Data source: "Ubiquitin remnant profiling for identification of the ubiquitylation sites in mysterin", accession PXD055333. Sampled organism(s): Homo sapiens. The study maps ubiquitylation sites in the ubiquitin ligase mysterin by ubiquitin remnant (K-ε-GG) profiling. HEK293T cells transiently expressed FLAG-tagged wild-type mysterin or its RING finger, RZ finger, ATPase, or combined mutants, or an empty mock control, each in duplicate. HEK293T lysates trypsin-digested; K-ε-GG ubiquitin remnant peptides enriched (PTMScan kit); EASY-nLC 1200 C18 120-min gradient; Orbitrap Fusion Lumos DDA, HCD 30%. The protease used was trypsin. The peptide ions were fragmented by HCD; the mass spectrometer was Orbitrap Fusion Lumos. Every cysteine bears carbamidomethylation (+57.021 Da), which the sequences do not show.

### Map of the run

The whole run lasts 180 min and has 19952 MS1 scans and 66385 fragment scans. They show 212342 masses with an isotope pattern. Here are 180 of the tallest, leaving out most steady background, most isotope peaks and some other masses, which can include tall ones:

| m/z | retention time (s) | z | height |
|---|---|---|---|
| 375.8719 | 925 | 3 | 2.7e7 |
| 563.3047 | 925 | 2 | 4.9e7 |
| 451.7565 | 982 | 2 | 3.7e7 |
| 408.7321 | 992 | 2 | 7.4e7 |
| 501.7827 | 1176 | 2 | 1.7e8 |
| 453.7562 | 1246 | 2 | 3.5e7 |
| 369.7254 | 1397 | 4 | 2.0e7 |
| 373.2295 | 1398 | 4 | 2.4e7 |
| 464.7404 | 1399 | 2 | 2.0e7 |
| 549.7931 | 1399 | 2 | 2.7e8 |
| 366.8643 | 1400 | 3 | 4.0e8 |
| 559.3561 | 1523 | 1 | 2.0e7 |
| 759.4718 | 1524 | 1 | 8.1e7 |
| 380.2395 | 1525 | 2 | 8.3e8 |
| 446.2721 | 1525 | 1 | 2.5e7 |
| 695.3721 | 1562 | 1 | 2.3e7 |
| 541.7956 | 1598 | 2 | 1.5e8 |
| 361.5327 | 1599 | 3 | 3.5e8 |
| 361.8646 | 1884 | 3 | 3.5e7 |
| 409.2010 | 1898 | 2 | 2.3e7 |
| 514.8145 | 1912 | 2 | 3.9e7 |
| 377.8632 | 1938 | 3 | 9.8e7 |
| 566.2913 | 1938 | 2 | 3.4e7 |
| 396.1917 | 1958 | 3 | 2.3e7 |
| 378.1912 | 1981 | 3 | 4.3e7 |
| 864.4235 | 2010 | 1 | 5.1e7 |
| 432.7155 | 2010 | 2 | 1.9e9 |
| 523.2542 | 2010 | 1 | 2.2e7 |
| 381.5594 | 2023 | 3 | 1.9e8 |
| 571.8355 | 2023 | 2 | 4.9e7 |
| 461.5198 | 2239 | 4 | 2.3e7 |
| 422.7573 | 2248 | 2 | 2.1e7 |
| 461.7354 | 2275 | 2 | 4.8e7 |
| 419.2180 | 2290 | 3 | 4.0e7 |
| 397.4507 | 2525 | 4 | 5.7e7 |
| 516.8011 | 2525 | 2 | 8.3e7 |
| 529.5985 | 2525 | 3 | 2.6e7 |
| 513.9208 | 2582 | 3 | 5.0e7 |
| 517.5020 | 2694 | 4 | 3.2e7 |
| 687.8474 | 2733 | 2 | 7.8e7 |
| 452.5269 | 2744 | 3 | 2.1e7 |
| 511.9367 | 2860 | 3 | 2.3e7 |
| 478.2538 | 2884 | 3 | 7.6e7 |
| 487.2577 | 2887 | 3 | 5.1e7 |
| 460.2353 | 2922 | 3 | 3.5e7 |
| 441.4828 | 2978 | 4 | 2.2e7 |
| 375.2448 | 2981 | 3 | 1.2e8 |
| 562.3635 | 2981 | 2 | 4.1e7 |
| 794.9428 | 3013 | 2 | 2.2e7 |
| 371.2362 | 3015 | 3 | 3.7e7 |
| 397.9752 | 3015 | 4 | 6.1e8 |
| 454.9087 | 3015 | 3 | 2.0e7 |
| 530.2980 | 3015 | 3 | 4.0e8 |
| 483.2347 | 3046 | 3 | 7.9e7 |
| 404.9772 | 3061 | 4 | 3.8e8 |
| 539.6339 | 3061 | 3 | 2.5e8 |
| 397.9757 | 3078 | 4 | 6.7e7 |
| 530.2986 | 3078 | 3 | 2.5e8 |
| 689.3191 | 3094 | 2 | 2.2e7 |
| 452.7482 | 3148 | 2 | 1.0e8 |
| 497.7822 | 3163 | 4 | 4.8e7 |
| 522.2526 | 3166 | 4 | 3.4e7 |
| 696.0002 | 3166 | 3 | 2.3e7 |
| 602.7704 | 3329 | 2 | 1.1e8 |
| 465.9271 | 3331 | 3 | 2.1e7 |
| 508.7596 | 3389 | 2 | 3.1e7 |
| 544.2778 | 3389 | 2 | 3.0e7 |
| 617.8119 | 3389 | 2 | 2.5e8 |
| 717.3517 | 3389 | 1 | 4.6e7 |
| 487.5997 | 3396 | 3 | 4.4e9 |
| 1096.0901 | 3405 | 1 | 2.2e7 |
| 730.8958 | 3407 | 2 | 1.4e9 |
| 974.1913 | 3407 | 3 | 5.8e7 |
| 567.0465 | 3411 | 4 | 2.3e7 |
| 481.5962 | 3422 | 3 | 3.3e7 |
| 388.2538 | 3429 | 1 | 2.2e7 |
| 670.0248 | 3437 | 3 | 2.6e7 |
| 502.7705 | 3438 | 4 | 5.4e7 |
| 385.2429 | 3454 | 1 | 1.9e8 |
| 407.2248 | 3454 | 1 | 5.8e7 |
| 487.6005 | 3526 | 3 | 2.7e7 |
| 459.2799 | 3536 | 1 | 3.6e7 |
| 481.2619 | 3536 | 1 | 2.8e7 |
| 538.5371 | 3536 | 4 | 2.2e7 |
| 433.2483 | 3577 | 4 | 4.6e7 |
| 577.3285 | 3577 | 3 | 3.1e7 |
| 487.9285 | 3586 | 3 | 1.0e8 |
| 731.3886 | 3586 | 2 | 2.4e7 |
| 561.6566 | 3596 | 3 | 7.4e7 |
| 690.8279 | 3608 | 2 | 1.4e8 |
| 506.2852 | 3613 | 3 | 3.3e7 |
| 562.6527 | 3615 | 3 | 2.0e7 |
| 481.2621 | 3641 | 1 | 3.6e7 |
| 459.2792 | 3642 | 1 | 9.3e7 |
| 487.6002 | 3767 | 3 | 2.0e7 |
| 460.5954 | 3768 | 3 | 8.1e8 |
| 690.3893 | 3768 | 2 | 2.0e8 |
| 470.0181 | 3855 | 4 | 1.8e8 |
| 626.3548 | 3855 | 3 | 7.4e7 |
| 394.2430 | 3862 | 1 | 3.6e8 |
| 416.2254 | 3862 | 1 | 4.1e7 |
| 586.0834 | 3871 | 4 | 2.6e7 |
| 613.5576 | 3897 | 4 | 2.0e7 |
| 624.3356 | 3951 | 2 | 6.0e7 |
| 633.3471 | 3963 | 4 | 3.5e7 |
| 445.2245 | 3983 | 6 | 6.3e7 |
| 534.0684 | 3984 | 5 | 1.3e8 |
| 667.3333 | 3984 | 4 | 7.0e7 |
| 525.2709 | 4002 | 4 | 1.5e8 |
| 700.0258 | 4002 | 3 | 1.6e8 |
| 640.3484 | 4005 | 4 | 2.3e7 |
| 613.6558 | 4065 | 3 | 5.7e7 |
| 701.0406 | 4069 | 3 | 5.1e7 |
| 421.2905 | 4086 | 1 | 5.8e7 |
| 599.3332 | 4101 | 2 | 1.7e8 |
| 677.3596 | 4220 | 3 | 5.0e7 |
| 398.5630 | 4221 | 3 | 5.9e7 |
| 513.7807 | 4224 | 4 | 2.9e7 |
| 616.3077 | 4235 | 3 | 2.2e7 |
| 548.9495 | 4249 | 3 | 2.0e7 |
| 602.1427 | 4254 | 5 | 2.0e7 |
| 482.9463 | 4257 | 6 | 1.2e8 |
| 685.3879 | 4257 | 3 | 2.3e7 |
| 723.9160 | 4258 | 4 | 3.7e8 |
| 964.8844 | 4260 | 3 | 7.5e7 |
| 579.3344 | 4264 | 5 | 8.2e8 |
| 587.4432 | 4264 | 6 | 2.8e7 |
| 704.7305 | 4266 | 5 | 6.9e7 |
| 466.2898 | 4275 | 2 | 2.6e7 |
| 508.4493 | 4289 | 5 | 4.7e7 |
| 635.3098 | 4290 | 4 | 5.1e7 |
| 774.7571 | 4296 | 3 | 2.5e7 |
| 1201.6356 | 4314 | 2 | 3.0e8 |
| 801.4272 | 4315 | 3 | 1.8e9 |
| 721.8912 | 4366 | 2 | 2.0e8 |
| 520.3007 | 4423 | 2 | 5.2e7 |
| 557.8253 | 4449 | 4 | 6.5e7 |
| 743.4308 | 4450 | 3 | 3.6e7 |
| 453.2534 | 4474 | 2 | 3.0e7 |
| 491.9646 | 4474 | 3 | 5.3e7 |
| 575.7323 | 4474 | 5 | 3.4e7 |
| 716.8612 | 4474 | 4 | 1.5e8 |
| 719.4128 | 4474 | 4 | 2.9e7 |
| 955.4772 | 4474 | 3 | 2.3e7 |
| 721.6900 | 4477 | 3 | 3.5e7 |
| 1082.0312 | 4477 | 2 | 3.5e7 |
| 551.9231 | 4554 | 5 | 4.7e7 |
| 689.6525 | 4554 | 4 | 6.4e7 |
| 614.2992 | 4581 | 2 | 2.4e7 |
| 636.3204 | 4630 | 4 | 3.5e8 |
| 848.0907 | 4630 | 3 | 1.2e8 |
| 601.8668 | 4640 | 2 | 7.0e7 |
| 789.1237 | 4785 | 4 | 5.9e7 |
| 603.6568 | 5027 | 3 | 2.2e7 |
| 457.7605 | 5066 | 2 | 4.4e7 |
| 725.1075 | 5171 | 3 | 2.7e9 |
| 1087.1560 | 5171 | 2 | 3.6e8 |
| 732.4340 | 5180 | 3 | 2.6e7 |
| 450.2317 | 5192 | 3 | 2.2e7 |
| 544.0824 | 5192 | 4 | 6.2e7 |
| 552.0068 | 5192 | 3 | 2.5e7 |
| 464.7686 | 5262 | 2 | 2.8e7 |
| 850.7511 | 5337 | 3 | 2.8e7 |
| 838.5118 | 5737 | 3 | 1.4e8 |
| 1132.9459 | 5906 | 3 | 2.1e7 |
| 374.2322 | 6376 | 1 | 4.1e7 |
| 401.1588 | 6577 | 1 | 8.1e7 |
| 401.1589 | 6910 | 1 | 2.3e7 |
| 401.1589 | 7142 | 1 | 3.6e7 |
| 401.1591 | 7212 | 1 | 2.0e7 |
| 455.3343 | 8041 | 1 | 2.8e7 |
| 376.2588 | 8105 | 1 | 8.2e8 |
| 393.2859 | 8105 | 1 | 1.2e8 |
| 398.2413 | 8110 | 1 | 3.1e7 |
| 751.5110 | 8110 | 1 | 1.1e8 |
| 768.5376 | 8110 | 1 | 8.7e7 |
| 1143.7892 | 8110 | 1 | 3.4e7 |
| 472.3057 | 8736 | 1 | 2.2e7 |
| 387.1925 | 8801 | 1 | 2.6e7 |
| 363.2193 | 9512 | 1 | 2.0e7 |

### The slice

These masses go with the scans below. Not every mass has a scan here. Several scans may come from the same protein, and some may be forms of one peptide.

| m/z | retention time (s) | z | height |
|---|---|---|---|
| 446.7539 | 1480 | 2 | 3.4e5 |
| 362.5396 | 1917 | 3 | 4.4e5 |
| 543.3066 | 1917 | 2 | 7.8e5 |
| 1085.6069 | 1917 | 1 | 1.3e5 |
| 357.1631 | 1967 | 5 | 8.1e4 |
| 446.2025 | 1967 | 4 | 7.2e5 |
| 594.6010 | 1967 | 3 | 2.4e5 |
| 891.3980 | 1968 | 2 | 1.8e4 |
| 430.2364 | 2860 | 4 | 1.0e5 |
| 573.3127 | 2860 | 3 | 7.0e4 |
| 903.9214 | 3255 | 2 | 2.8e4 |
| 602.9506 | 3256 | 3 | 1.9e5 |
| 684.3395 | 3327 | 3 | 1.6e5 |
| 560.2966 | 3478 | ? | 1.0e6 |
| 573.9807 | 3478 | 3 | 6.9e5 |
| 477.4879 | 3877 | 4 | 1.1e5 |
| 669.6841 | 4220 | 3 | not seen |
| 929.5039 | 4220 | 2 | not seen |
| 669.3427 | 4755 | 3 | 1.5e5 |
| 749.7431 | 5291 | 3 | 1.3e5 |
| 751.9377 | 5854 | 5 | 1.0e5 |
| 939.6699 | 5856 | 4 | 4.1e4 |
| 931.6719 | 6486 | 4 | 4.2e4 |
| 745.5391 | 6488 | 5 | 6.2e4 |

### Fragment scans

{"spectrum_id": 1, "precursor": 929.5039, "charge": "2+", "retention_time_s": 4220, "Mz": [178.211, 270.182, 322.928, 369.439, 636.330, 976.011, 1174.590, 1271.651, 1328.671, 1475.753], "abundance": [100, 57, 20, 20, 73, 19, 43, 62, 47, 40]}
ID: GVLLFGPPGTGK(gg)TLCAR
Estimated probability: 90%
Source protein: 26S proteasome regulatory subunit 7 (PSMC2, P35998)
Marked peaks: {"y11++": 636.330, "y11": 1271.651, "b3": 270.182, "y12": 1328.671, "y10": 1174.590, "y13": 1475.753}

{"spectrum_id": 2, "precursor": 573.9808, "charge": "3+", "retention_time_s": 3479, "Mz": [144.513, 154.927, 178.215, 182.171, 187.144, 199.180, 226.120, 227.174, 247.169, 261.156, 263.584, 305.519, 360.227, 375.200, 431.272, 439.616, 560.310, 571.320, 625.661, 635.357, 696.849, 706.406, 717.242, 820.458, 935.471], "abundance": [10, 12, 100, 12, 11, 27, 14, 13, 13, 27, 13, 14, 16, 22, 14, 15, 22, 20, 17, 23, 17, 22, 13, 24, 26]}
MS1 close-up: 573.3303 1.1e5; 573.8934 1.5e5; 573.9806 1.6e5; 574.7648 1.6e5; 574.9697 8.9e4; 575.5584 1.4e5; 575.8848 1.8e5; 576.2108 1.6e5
ID: KIATEK(gg)DFLEAVNK
Estimated probability: 60%
Runners-up: K(gg)IATEKDFLEAVNK 30%
Source protein: 26S proteasome regulatory subunit 7 (PSMC2, P35998)
Marked peaks (best match): {"y2": 261.156, "y8": 935.471, "y7": 820.458, "y5": 560.310, "y3": 360.227}

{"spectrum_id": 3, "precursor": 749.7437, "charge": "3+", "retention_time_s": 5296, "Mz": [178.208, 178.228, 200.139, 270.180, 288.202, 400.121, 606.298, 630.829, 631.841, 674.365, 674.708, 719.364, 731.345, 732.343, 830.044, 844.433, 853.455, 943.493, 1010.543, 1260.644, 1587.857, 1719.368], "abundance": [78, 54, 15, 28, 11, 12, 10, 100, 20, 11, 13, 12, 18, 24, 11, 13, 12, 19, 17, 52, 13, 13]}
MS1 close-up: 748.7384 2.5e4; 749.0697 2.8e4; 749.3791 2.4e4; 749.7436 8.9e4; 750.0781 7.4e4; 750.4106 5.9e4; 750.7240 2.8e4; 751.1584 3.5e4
ID: GVLLMLFGGVPK(gg)TTGEGTSLR
Estimated probability: 60%
Source protein: DNA replication licensing factor MCM6 (MCM6, Q14566), if the peptide is right
Marked peaks: {"y11++": 630.829, "y11": 1260.644, "b3": 270.180, "y7": 719.364, "y2": 288.202}

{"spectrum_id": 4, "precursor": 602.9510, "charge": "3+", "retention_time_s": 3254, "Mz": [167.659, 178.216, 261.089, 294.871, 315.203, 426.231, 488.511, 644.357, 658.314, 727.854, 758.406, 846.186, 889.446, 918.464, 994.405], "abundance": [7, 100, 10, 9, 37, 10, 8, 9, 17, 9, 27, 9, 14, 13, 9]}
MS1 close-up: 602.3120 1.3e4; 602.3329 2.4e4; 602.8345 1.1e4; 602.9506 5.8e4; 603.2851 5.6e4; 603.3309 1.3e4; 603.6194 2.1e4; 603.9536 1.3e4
ID: SGK(gg)DGVMEMNSIEPAK
Estimated probability: 90%
Source protein: Solute carrier family 2, facilitated glucose transporter member 3 (SLC2A3, P11169)
Marked peaks: {"y3": 315.203, "y7": 758.406, "b6": 658.314, "y8": 889.446, "y4-H2O": 426.231, "y6": 644.357}

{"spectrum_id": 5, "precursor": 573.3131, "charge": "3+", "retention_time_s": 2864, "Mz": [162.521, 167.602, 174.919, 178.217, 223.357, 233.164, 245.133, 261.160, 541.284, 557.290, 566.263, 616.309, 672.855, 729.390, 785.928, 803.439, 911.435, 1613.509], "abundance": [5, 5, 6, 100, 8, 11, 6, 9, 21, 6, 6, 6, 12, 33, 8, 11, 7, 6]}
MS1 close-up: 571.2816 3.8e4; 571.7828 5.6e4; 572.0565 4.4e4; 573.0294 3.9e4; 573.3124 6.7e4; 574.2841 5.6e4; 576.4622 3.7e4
ID: FLLINRK(gg)EEENAK
Estimated probability: 90%
Source protein: Solute carrier family 2, facilitated glucose transporter member 3 (SLC2A3, P11169)
Marked peaks: {"y11++": 729.390, "y10++": 672.855, "a2": 233.164, "b2": 261.160, "y12++": 785.928, "y9++": 616.309}

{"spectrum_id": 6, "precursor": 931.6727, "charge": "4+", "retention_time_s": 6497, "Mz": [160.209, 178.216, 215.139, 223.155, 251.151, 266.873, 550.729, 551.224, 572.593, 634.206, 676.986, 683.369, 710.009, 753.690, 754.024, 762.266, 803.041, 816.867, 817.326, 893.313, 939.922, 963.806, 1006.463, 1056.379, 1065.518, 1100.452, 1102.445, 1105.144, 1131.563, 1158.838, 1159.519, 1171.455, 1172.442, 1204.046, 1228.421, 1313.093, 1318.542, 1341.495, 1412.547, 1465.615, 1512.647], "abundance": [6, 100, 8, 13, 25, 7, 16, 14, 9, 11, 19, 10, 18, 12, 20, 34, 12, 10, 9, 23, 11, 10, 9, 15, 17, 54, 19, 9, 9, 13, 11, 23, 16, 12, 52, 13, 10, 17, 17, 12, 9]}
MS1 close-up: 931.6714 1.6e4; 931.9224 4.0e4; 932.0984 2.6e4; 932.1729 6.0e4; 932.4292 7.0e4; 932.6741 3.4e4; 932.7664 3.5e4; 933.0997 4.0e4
ID: HLYTADMFTHGIQSAAHFVMFFAPWCGHCQR
Estimated probability: 60%
Source protein: Thioredoxin domain-containing protein 5 (TXNDC5, Q8NBS9), if the peptide is right
Marked peaks: {"y8": 1100.452, "b2": 251.151, "b20+++ iso1": 754.024, "b18+++": 676.986, "b19+++": 710.009, "y8++": 550.729, "a2": 223.155, "y11": 1465.615, "b20+++": 753.690, "b18-NH3++": 1006.463, "y6": 817.326}

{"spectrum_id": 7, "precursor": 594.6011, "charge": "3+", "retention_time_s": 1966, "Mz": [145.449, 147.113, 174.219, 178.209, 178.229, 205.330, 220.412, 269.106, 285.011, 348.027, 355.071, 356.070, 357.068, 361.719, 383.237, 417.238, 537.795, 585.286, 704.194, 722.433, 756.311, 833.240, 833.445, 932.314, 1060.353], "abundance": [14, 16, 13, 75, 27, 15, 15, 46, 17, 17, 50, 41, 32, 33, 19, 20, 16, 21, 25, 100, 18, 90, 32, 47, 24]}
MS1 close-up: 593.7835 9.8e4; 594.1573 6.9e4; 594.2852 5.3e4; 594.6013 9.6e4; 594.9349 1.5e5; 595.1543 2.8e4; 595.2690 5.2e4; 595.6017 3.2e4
ID: MHCCDEVQPK(gg)HVK
Estimated probability: 99%
Source protein: DNA replication licensing factor MCM6 (MCM6, Q14566)
Marked peaks: {"y5": 722.433, "b6": 833.240, "b7": 932.314, "b2": 269.106, "y5++": 361.719, "b5": 704.194, "b8": 1060.353, "y6-NH3++": 417.238, "y3": 383.237, "y1": 147.113}

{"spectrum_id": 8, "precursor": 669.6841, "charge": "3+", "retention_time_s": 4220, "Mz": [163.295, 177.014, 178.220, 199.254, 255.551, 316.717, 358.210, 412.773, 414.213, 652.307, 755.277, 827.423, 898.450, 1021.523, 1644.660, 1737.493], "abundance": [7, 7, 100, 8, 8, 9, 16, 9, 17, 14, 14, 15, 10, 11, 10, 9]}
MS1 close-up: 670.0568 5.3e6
ID: K(gg)FMQTFVLAPEGSVPNK
Estimated probability: 60%
Source protein: Ras GTPase-activating protein-binding protein 2 (G3BP2, Q9UN86), if the peptide is right
Marked peaks: {"y8++": 414.213, "y3": 358.210, "y8": 827.423, "y9": 898.450}

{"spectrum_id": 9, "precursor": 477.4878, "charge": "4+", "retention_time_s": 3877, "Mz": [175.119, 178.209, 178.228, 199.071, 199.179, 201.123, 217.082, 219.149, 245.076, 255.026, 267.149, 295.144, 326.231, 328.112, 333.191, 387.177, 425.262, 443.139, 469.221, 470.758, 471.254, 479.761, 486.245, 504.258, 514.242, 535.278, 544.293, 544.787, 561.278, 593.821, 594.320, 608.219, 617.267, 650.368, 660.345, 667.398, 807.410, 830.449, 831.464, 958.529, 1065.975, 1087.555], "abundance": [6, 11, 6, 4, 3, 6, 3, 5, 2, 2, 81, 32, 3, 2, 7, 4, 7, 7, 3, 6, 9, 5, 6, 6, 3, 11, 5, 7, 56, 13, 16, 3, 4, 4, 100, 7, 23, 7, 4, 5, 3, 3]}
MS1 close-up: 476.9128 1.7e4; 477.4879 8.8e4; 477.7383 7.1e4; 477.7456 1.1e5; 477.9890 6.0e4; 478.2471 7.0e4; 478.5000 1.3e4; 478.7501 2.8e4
ID: ESEDFIVEQYK(gg)HLR
Estimated probability: 99%
Source protein: DNA replication licensing factor MCM6 (MCM6, Q14566)
Marked peaks: {"y8++ iso1": 594.320, "y8++": 593.821, "y7-H2O++": 535.278, "y6-NH3++": 471.254, "y4": 667.398, "y3": 425.262, "b4-H2O": 443.139, "y5": 830.449, "y1": 175.119, "y7++": 544.293, "y6": 958.529, "y6++": 479.761, "b2-H2O": 199.071, "y9++": 650.368, "b2": 217.082, "y7": 1087.555, "b5": 608.219, "b3-H2O": 328.112}

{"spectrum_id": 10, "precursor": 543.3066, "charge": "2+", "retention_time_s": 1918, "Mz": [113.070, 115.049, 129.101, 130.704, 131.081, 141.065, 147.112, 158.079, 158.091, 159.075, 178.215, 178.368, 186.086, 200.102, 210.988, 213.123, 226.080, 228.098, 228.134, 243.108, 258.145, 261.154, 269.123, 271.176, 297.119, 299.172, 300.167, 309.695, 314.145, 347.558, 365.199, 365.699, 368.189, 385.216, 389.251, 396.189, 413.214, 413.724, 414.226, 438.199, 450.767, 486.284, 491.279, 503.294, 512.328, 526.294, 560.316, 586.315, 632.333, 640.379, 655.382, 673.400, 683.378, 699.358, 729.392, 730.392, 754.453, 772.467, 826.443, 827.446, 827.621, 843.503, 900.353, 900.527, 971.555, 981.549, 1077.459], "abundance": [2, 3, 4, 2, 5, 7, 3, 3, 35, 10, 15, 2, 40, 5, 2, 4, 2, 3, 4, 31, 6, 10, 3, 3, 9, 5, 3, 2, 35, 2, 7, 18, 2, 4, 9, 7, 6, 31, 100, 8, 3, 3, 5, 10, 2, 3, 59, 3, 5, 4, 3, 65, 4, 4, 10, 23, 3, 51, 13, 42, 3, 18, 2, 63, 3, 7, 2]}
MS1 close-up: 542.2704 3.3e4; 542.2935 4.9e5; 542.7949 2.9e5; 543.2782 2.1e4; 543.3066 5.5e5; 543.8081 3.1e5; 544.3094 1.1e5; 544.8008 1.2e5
ID: NAGAVIGK(gg)GGK
Estimated probability: 98%
Source protein: Heterogeneous nuclear ribonucleoprotein K (HNRNPK, P61978)
Marked peaks: {"y6": 673.400, "y9": 900.527, "y5": 560.316, "y7": 772.467, "b2": 186.086, "a2": 158.091, "b4": 314.145, "b3": 243.108, "y8": 843.503, "y3": 261.154, "y4": 503.294, "b4-NH3": 297.119, "b5-NH3": 396.189, "b5": 413.214, "int(AGAV)": 299.172, "int(AGA)": 200.102, "y1-H2O": 129.101, "int(GAV)": 228.134, "a5": 385.216, "y9++": 450.767, "y10": 971.555, "int(GK(gg))": 300.167, "y1": 147.112, "int(GG)": 115.049, "y10++": 486.284, "b6": 526.294, "b3-NH3": 226.080}

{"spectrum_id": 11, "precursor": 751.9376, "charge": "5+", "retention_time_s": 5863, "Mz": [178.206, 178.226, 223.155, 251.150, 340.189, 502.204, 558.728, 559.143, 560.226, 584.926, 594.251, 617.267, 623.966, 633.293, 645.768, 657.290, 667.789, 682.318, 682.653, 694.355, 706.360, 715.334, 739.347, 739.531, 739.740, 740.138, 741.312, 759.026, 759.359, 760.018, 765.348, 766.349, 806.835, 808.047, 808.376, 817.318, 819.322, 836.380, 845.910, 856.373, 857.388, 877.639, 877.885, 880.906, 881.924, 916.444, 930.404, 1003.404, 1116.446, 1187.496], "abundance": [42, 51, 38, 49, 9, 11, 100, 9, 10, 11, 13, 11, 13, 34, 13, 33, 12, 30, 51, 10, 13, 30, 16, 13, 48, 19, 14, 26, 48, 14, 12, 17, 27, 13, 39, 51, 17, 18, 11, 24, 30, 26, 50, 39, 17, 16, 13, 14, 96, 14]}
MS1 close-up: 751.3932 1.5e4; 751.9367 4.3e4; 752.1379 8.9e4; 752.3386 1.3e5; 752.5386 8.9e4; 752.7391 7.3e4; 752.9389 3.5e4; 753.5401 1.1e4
ID: HLYTADM(ox)FTHGIQSAAHFVMFFAP(ox)WCGHCQR
Estimated probability: 60%
Runners-up: HLYTADM(ox)FTHGIQSAAHFVMFFAPW(ox)CGHCQR 30%
Source protein: Thioredoxin domain-containing protein 5 (TXNDC5, Q8NBS9)
Marked peaks (best match): {"y8++": 558.728, "y8": 1116.446, "y6": 817.318, "b18+++ iso1": 682.653, "b2": 251.150, "b20+++ iso1": 759.359, "b16++": 880.906, "a2": 223.155, "b17+++": 633.293, "y5": 657.290, "b19+++": 715.334, "b18+++": 682.318, "y12++": 806.835, "b20+++": 759.026, "y13++": 856.373, "b15-H2O++": 836.380, "b13++": 766.349, "y11++": 741.312, "y7": 1003.404, "y9": 1187.496, "y9++": 594.251, "b21+++": 808.047, "y10++": 667.789, "y7++": 502.204, "b10++": 617.267}

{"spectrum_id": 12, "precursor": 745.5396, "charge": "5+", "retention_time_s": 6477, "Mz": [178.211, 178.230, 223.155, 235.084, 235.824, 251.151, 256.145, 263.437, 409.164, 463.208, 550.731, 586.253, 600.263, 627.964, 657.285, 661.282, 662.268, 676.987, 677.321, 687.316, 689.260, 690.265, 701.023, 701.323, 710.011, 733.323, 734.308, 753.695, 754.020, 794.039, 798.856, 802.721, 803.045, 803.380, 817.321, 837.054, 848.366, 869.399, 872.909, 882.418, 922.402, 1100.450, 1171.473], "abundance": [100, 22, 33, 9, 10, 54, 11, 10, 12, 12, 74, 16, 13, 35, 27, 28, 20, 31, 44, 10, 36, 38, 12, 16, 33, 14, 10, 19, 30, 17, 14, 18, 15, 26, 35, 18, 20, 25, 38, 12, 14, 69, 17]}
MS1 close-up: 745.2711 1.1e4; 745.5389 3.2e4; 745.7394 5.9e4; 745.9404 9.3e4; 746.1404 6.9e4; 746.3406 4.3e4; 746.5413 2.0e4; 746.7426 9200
ID: HLYTADMFTHGIQSAAHFVMFFAPWCGHCQR
Estimated probability: 90%
Source protein: Thioredoxin domain-containing protein 5 (TXNDC5, Q8NBS9)
Marked peaks: {"y8++": 550.731, "y8": 1100.450, "b2": 251.151, "b18+++ iso1": 677.321, "b16++": 872.909, "b17+++": 627.964, "y6": 817.321, "a2": 223.155, "b19+++": 710.011, "b18+++": 676.987, "y5": 657.285, "y13++": 848.366, "b20+++": 753.695, "b21+++": 802.721, "y9": 1171.473, "y9++": 586.253, "b6": 701.323, "y11++": 733.323, "y4": 600.263, "y6++": 409.164, "y3": 463.208}

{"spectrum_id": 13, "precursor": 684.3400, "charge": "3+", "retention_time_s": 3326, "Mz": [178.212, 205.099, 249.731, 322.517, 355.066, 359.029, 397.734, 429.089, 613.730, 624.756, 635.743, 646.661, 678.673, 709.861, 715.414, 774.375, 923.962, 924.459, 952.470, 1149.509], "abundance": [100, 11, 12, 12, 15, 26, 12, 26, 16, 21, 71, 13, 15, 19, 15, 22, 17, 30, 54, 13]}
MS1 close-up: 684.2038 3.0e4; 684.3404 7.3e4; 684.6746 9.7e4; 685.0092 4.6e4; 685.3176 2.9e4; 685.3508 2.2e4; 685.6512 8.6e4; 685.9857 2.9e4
ID: FGGK(gg)ELRDEEQTAESIK
Estimated probability: 90%
Source protein: DNA replication licensing factor MCM6 (MCM6, Q14566)
Marked peaks: {"y16++": 952.470, "y15++ iso1": 924.459, "y13++": 774.375, "y12++": 709.861, "y15++": 923.962, "precursor-NH3+++": 678.673, "y10": 1149.509, "b2": 205.099}

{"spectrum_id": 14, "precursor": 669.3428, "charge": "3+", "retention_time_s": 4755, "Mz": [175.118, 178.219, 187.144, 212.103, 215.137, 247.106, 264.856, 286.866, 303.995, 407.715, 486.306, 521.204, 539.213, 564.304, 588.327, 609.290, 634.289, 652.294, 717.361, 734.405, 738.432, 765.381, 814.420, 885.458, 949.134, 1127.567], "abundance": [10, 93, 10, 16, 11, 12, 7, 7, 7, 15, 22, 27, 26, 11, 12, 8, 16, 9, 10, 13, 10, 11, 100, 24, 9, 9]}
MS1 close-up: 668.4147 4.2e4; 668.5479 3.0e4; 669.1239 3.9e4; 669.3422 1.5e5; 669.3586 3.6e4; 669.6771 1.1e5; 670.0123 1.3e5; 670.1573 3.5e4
ID: (pyro)-QYYTLLNK(gg)APEYLHR
Estimated probability: 99%
Source protein: Ras GTPase-activating protein-binding protein 2 (G3BP2, Q9UN86)
Marked peaks: {"y6": 814.420, "b4-H2O": 521.204, "b4": 539.213, "y7": 885.458, "b5-H2O": 634.289, "y6++": 407.715, "y11++": 734.405, "a2": 247.106, "y4": 588.327, "y8++": 564.304, "int(TL)": 215.137, "b6": 765.381, "y1": 175.118, "y5": 717.361, "int(TL-CO)": 187.144, "b5": 652.294}

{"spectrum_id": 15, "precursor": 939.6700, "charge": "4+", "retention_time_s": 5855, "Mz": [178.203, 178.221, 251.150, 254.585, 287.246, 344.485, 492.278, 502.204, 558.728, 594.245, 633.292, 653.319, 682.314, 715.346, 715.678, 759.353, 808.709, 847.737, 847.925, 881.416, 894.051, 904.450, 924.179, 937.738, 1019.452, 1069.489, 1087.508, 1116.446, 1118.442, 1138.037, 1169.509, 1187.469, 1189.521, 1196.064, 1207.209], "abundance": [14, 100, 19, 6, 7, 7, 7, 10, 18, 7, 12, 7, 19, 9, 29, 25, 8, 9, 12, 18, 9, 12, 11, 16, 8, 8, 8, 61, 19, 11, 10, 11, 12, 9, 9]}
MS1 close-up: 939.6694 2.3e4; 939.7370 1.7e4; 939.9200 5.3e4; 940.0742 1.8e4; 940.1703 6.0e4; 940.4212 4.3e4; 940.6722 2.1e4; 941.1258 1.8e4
ID: HLYTADM(ox)FTHGIQSAAHFVMFFAPW(ox)CGHCQR
Estimated probability: 25%
Runners-up: HLYTADMFTHGIQSAAHFVM(ox)FFAPW(ox)CGHCQR 20%; HLYTADM(ox)FTHGIQSAAHFVMFFAPWCGH(ox)CQR 10%; HLYTADM(ox)FTHGIQSAAHFVMFFAP(ox)WCGHCQR 10%
Source protein: Thioredoxin domain-containing protein 5 (TXNDC5, Q8NBS9), if the peptide is right
Marked peaks (best match): {"y8": 1116.446, "b18+++": 682.314, "b2": 251.150, "y8++": 558.728, "b17+++": 633.292, "y9": 1187.469, "b20++": 1138.037, "b19+++": 715.346, "y9++": 594.245}

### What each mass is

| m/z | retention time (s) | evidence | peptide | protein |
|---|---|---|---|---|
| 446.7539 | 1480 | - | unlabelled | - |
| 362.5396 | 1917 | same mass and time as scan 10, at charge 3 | NAGAVIGK(gg)GGK | HNRNPK |
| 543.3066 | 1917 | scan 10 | NAGAVIGK(gg)GGK | HNRNPK |
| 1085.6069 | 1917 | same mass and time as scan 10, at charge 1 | NAGAVIGK(gg)GGK | HNRNPK |
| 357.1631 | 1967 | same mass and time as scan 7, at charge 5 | MHCCDEVQPK(gg)HVK | MCM6 |
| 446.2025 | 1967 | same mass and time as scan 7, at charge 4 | MHCCDEVQPK(gg)HVK | MCM6 |
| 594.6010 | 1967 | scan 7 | MHCCDEVQPK(gg)HVK | MCM6 |
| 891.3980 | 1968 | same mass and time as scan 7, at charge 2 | MHCCDEVQPK(gg)HVK | MCM6 |
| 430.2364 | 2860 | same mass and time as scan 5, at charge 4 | FLLINRK(gg)EEENAK | SLC2A3 |
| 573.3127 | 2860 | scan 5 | FLLINRK(gg)EEENAK | SLC2A3 |
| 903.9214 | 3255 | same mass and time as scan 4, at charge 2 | SGK(gg)DGVMEMNSIEPAK | SLC2A3 |
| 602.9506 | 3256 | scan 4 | SGK(gg)DGVMEMNSIEPAK | SLC2A3 |
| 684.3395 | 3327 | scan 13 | FGGK(gg)ELRDEEQTAESIK | MCM6 |
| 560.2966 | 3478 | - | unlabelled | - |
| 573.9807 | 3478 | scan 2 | KIATEK(gg)DFLEAVNK (site uncertain) | PSMC2 |
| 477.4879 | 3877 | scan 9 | ESEDFIVEQYK(gg)HLR | MCM6 |
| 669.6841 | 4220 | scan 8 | K(gg)FMQTFVLAPEGSVPNK (uncertain) | G3BP2, if the peptide is right |
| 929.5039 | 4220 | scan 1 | GVLLFGPPGTGK(gg)TLCAR | PSMC2 |
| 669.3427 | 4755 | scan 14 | (pyro)-QYYTLLNK(gg)APEYLHR | G3BP2 |
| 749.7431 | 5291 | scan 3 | GVLLMLFGGVPK(gg)TTGEGTSLR (uncertain) | MCM6, if the peptide is right |
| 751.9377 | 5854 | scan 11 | HLYTADM(ox)FTHGIQSAAHFVMFFAP(ox)WCGHCQR (site uncertain) | TXNDC5 |
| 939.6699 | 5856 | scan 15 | HLYTADM(ox)FTHGIQSAAHFVMFFAPW(ox)CGHCQR (only a guess) | TXNDC5, if the peptide is right |
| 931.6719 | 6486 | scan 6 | HLYTADMFTHGIQSAAHFVMFFAPWCGHCQR (uncertain) | TXNDC5, if the peptide is right |
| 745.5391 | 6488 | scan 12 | HLYTADMFTHGIQSAAHFVMFFAPWCGHCQR | TXNDC5 |

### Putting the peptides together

- Scans 1 and 2: 2 peptides of 26S proteasome regulatory subunit 7 (PSMC2, P35998). These scans cover residues 211-227 and 402-415 of its 433 residues.
- Scans 4 and 5: 2 peptides of Solute carrier family 2, facilitated glucose transporter member 3 (SLC2A3, P11169). These scans cover residues 211-223 and 475-490 of its 496 residues.
- Scans 7, 9 and 13: 3 peptides of DNA replication licensing factor MCM6 (MCM6, Q14566). These scans cover residues 310-326, 589-602 and 634-646 of its 821 residues. Scan 3 may belong here too.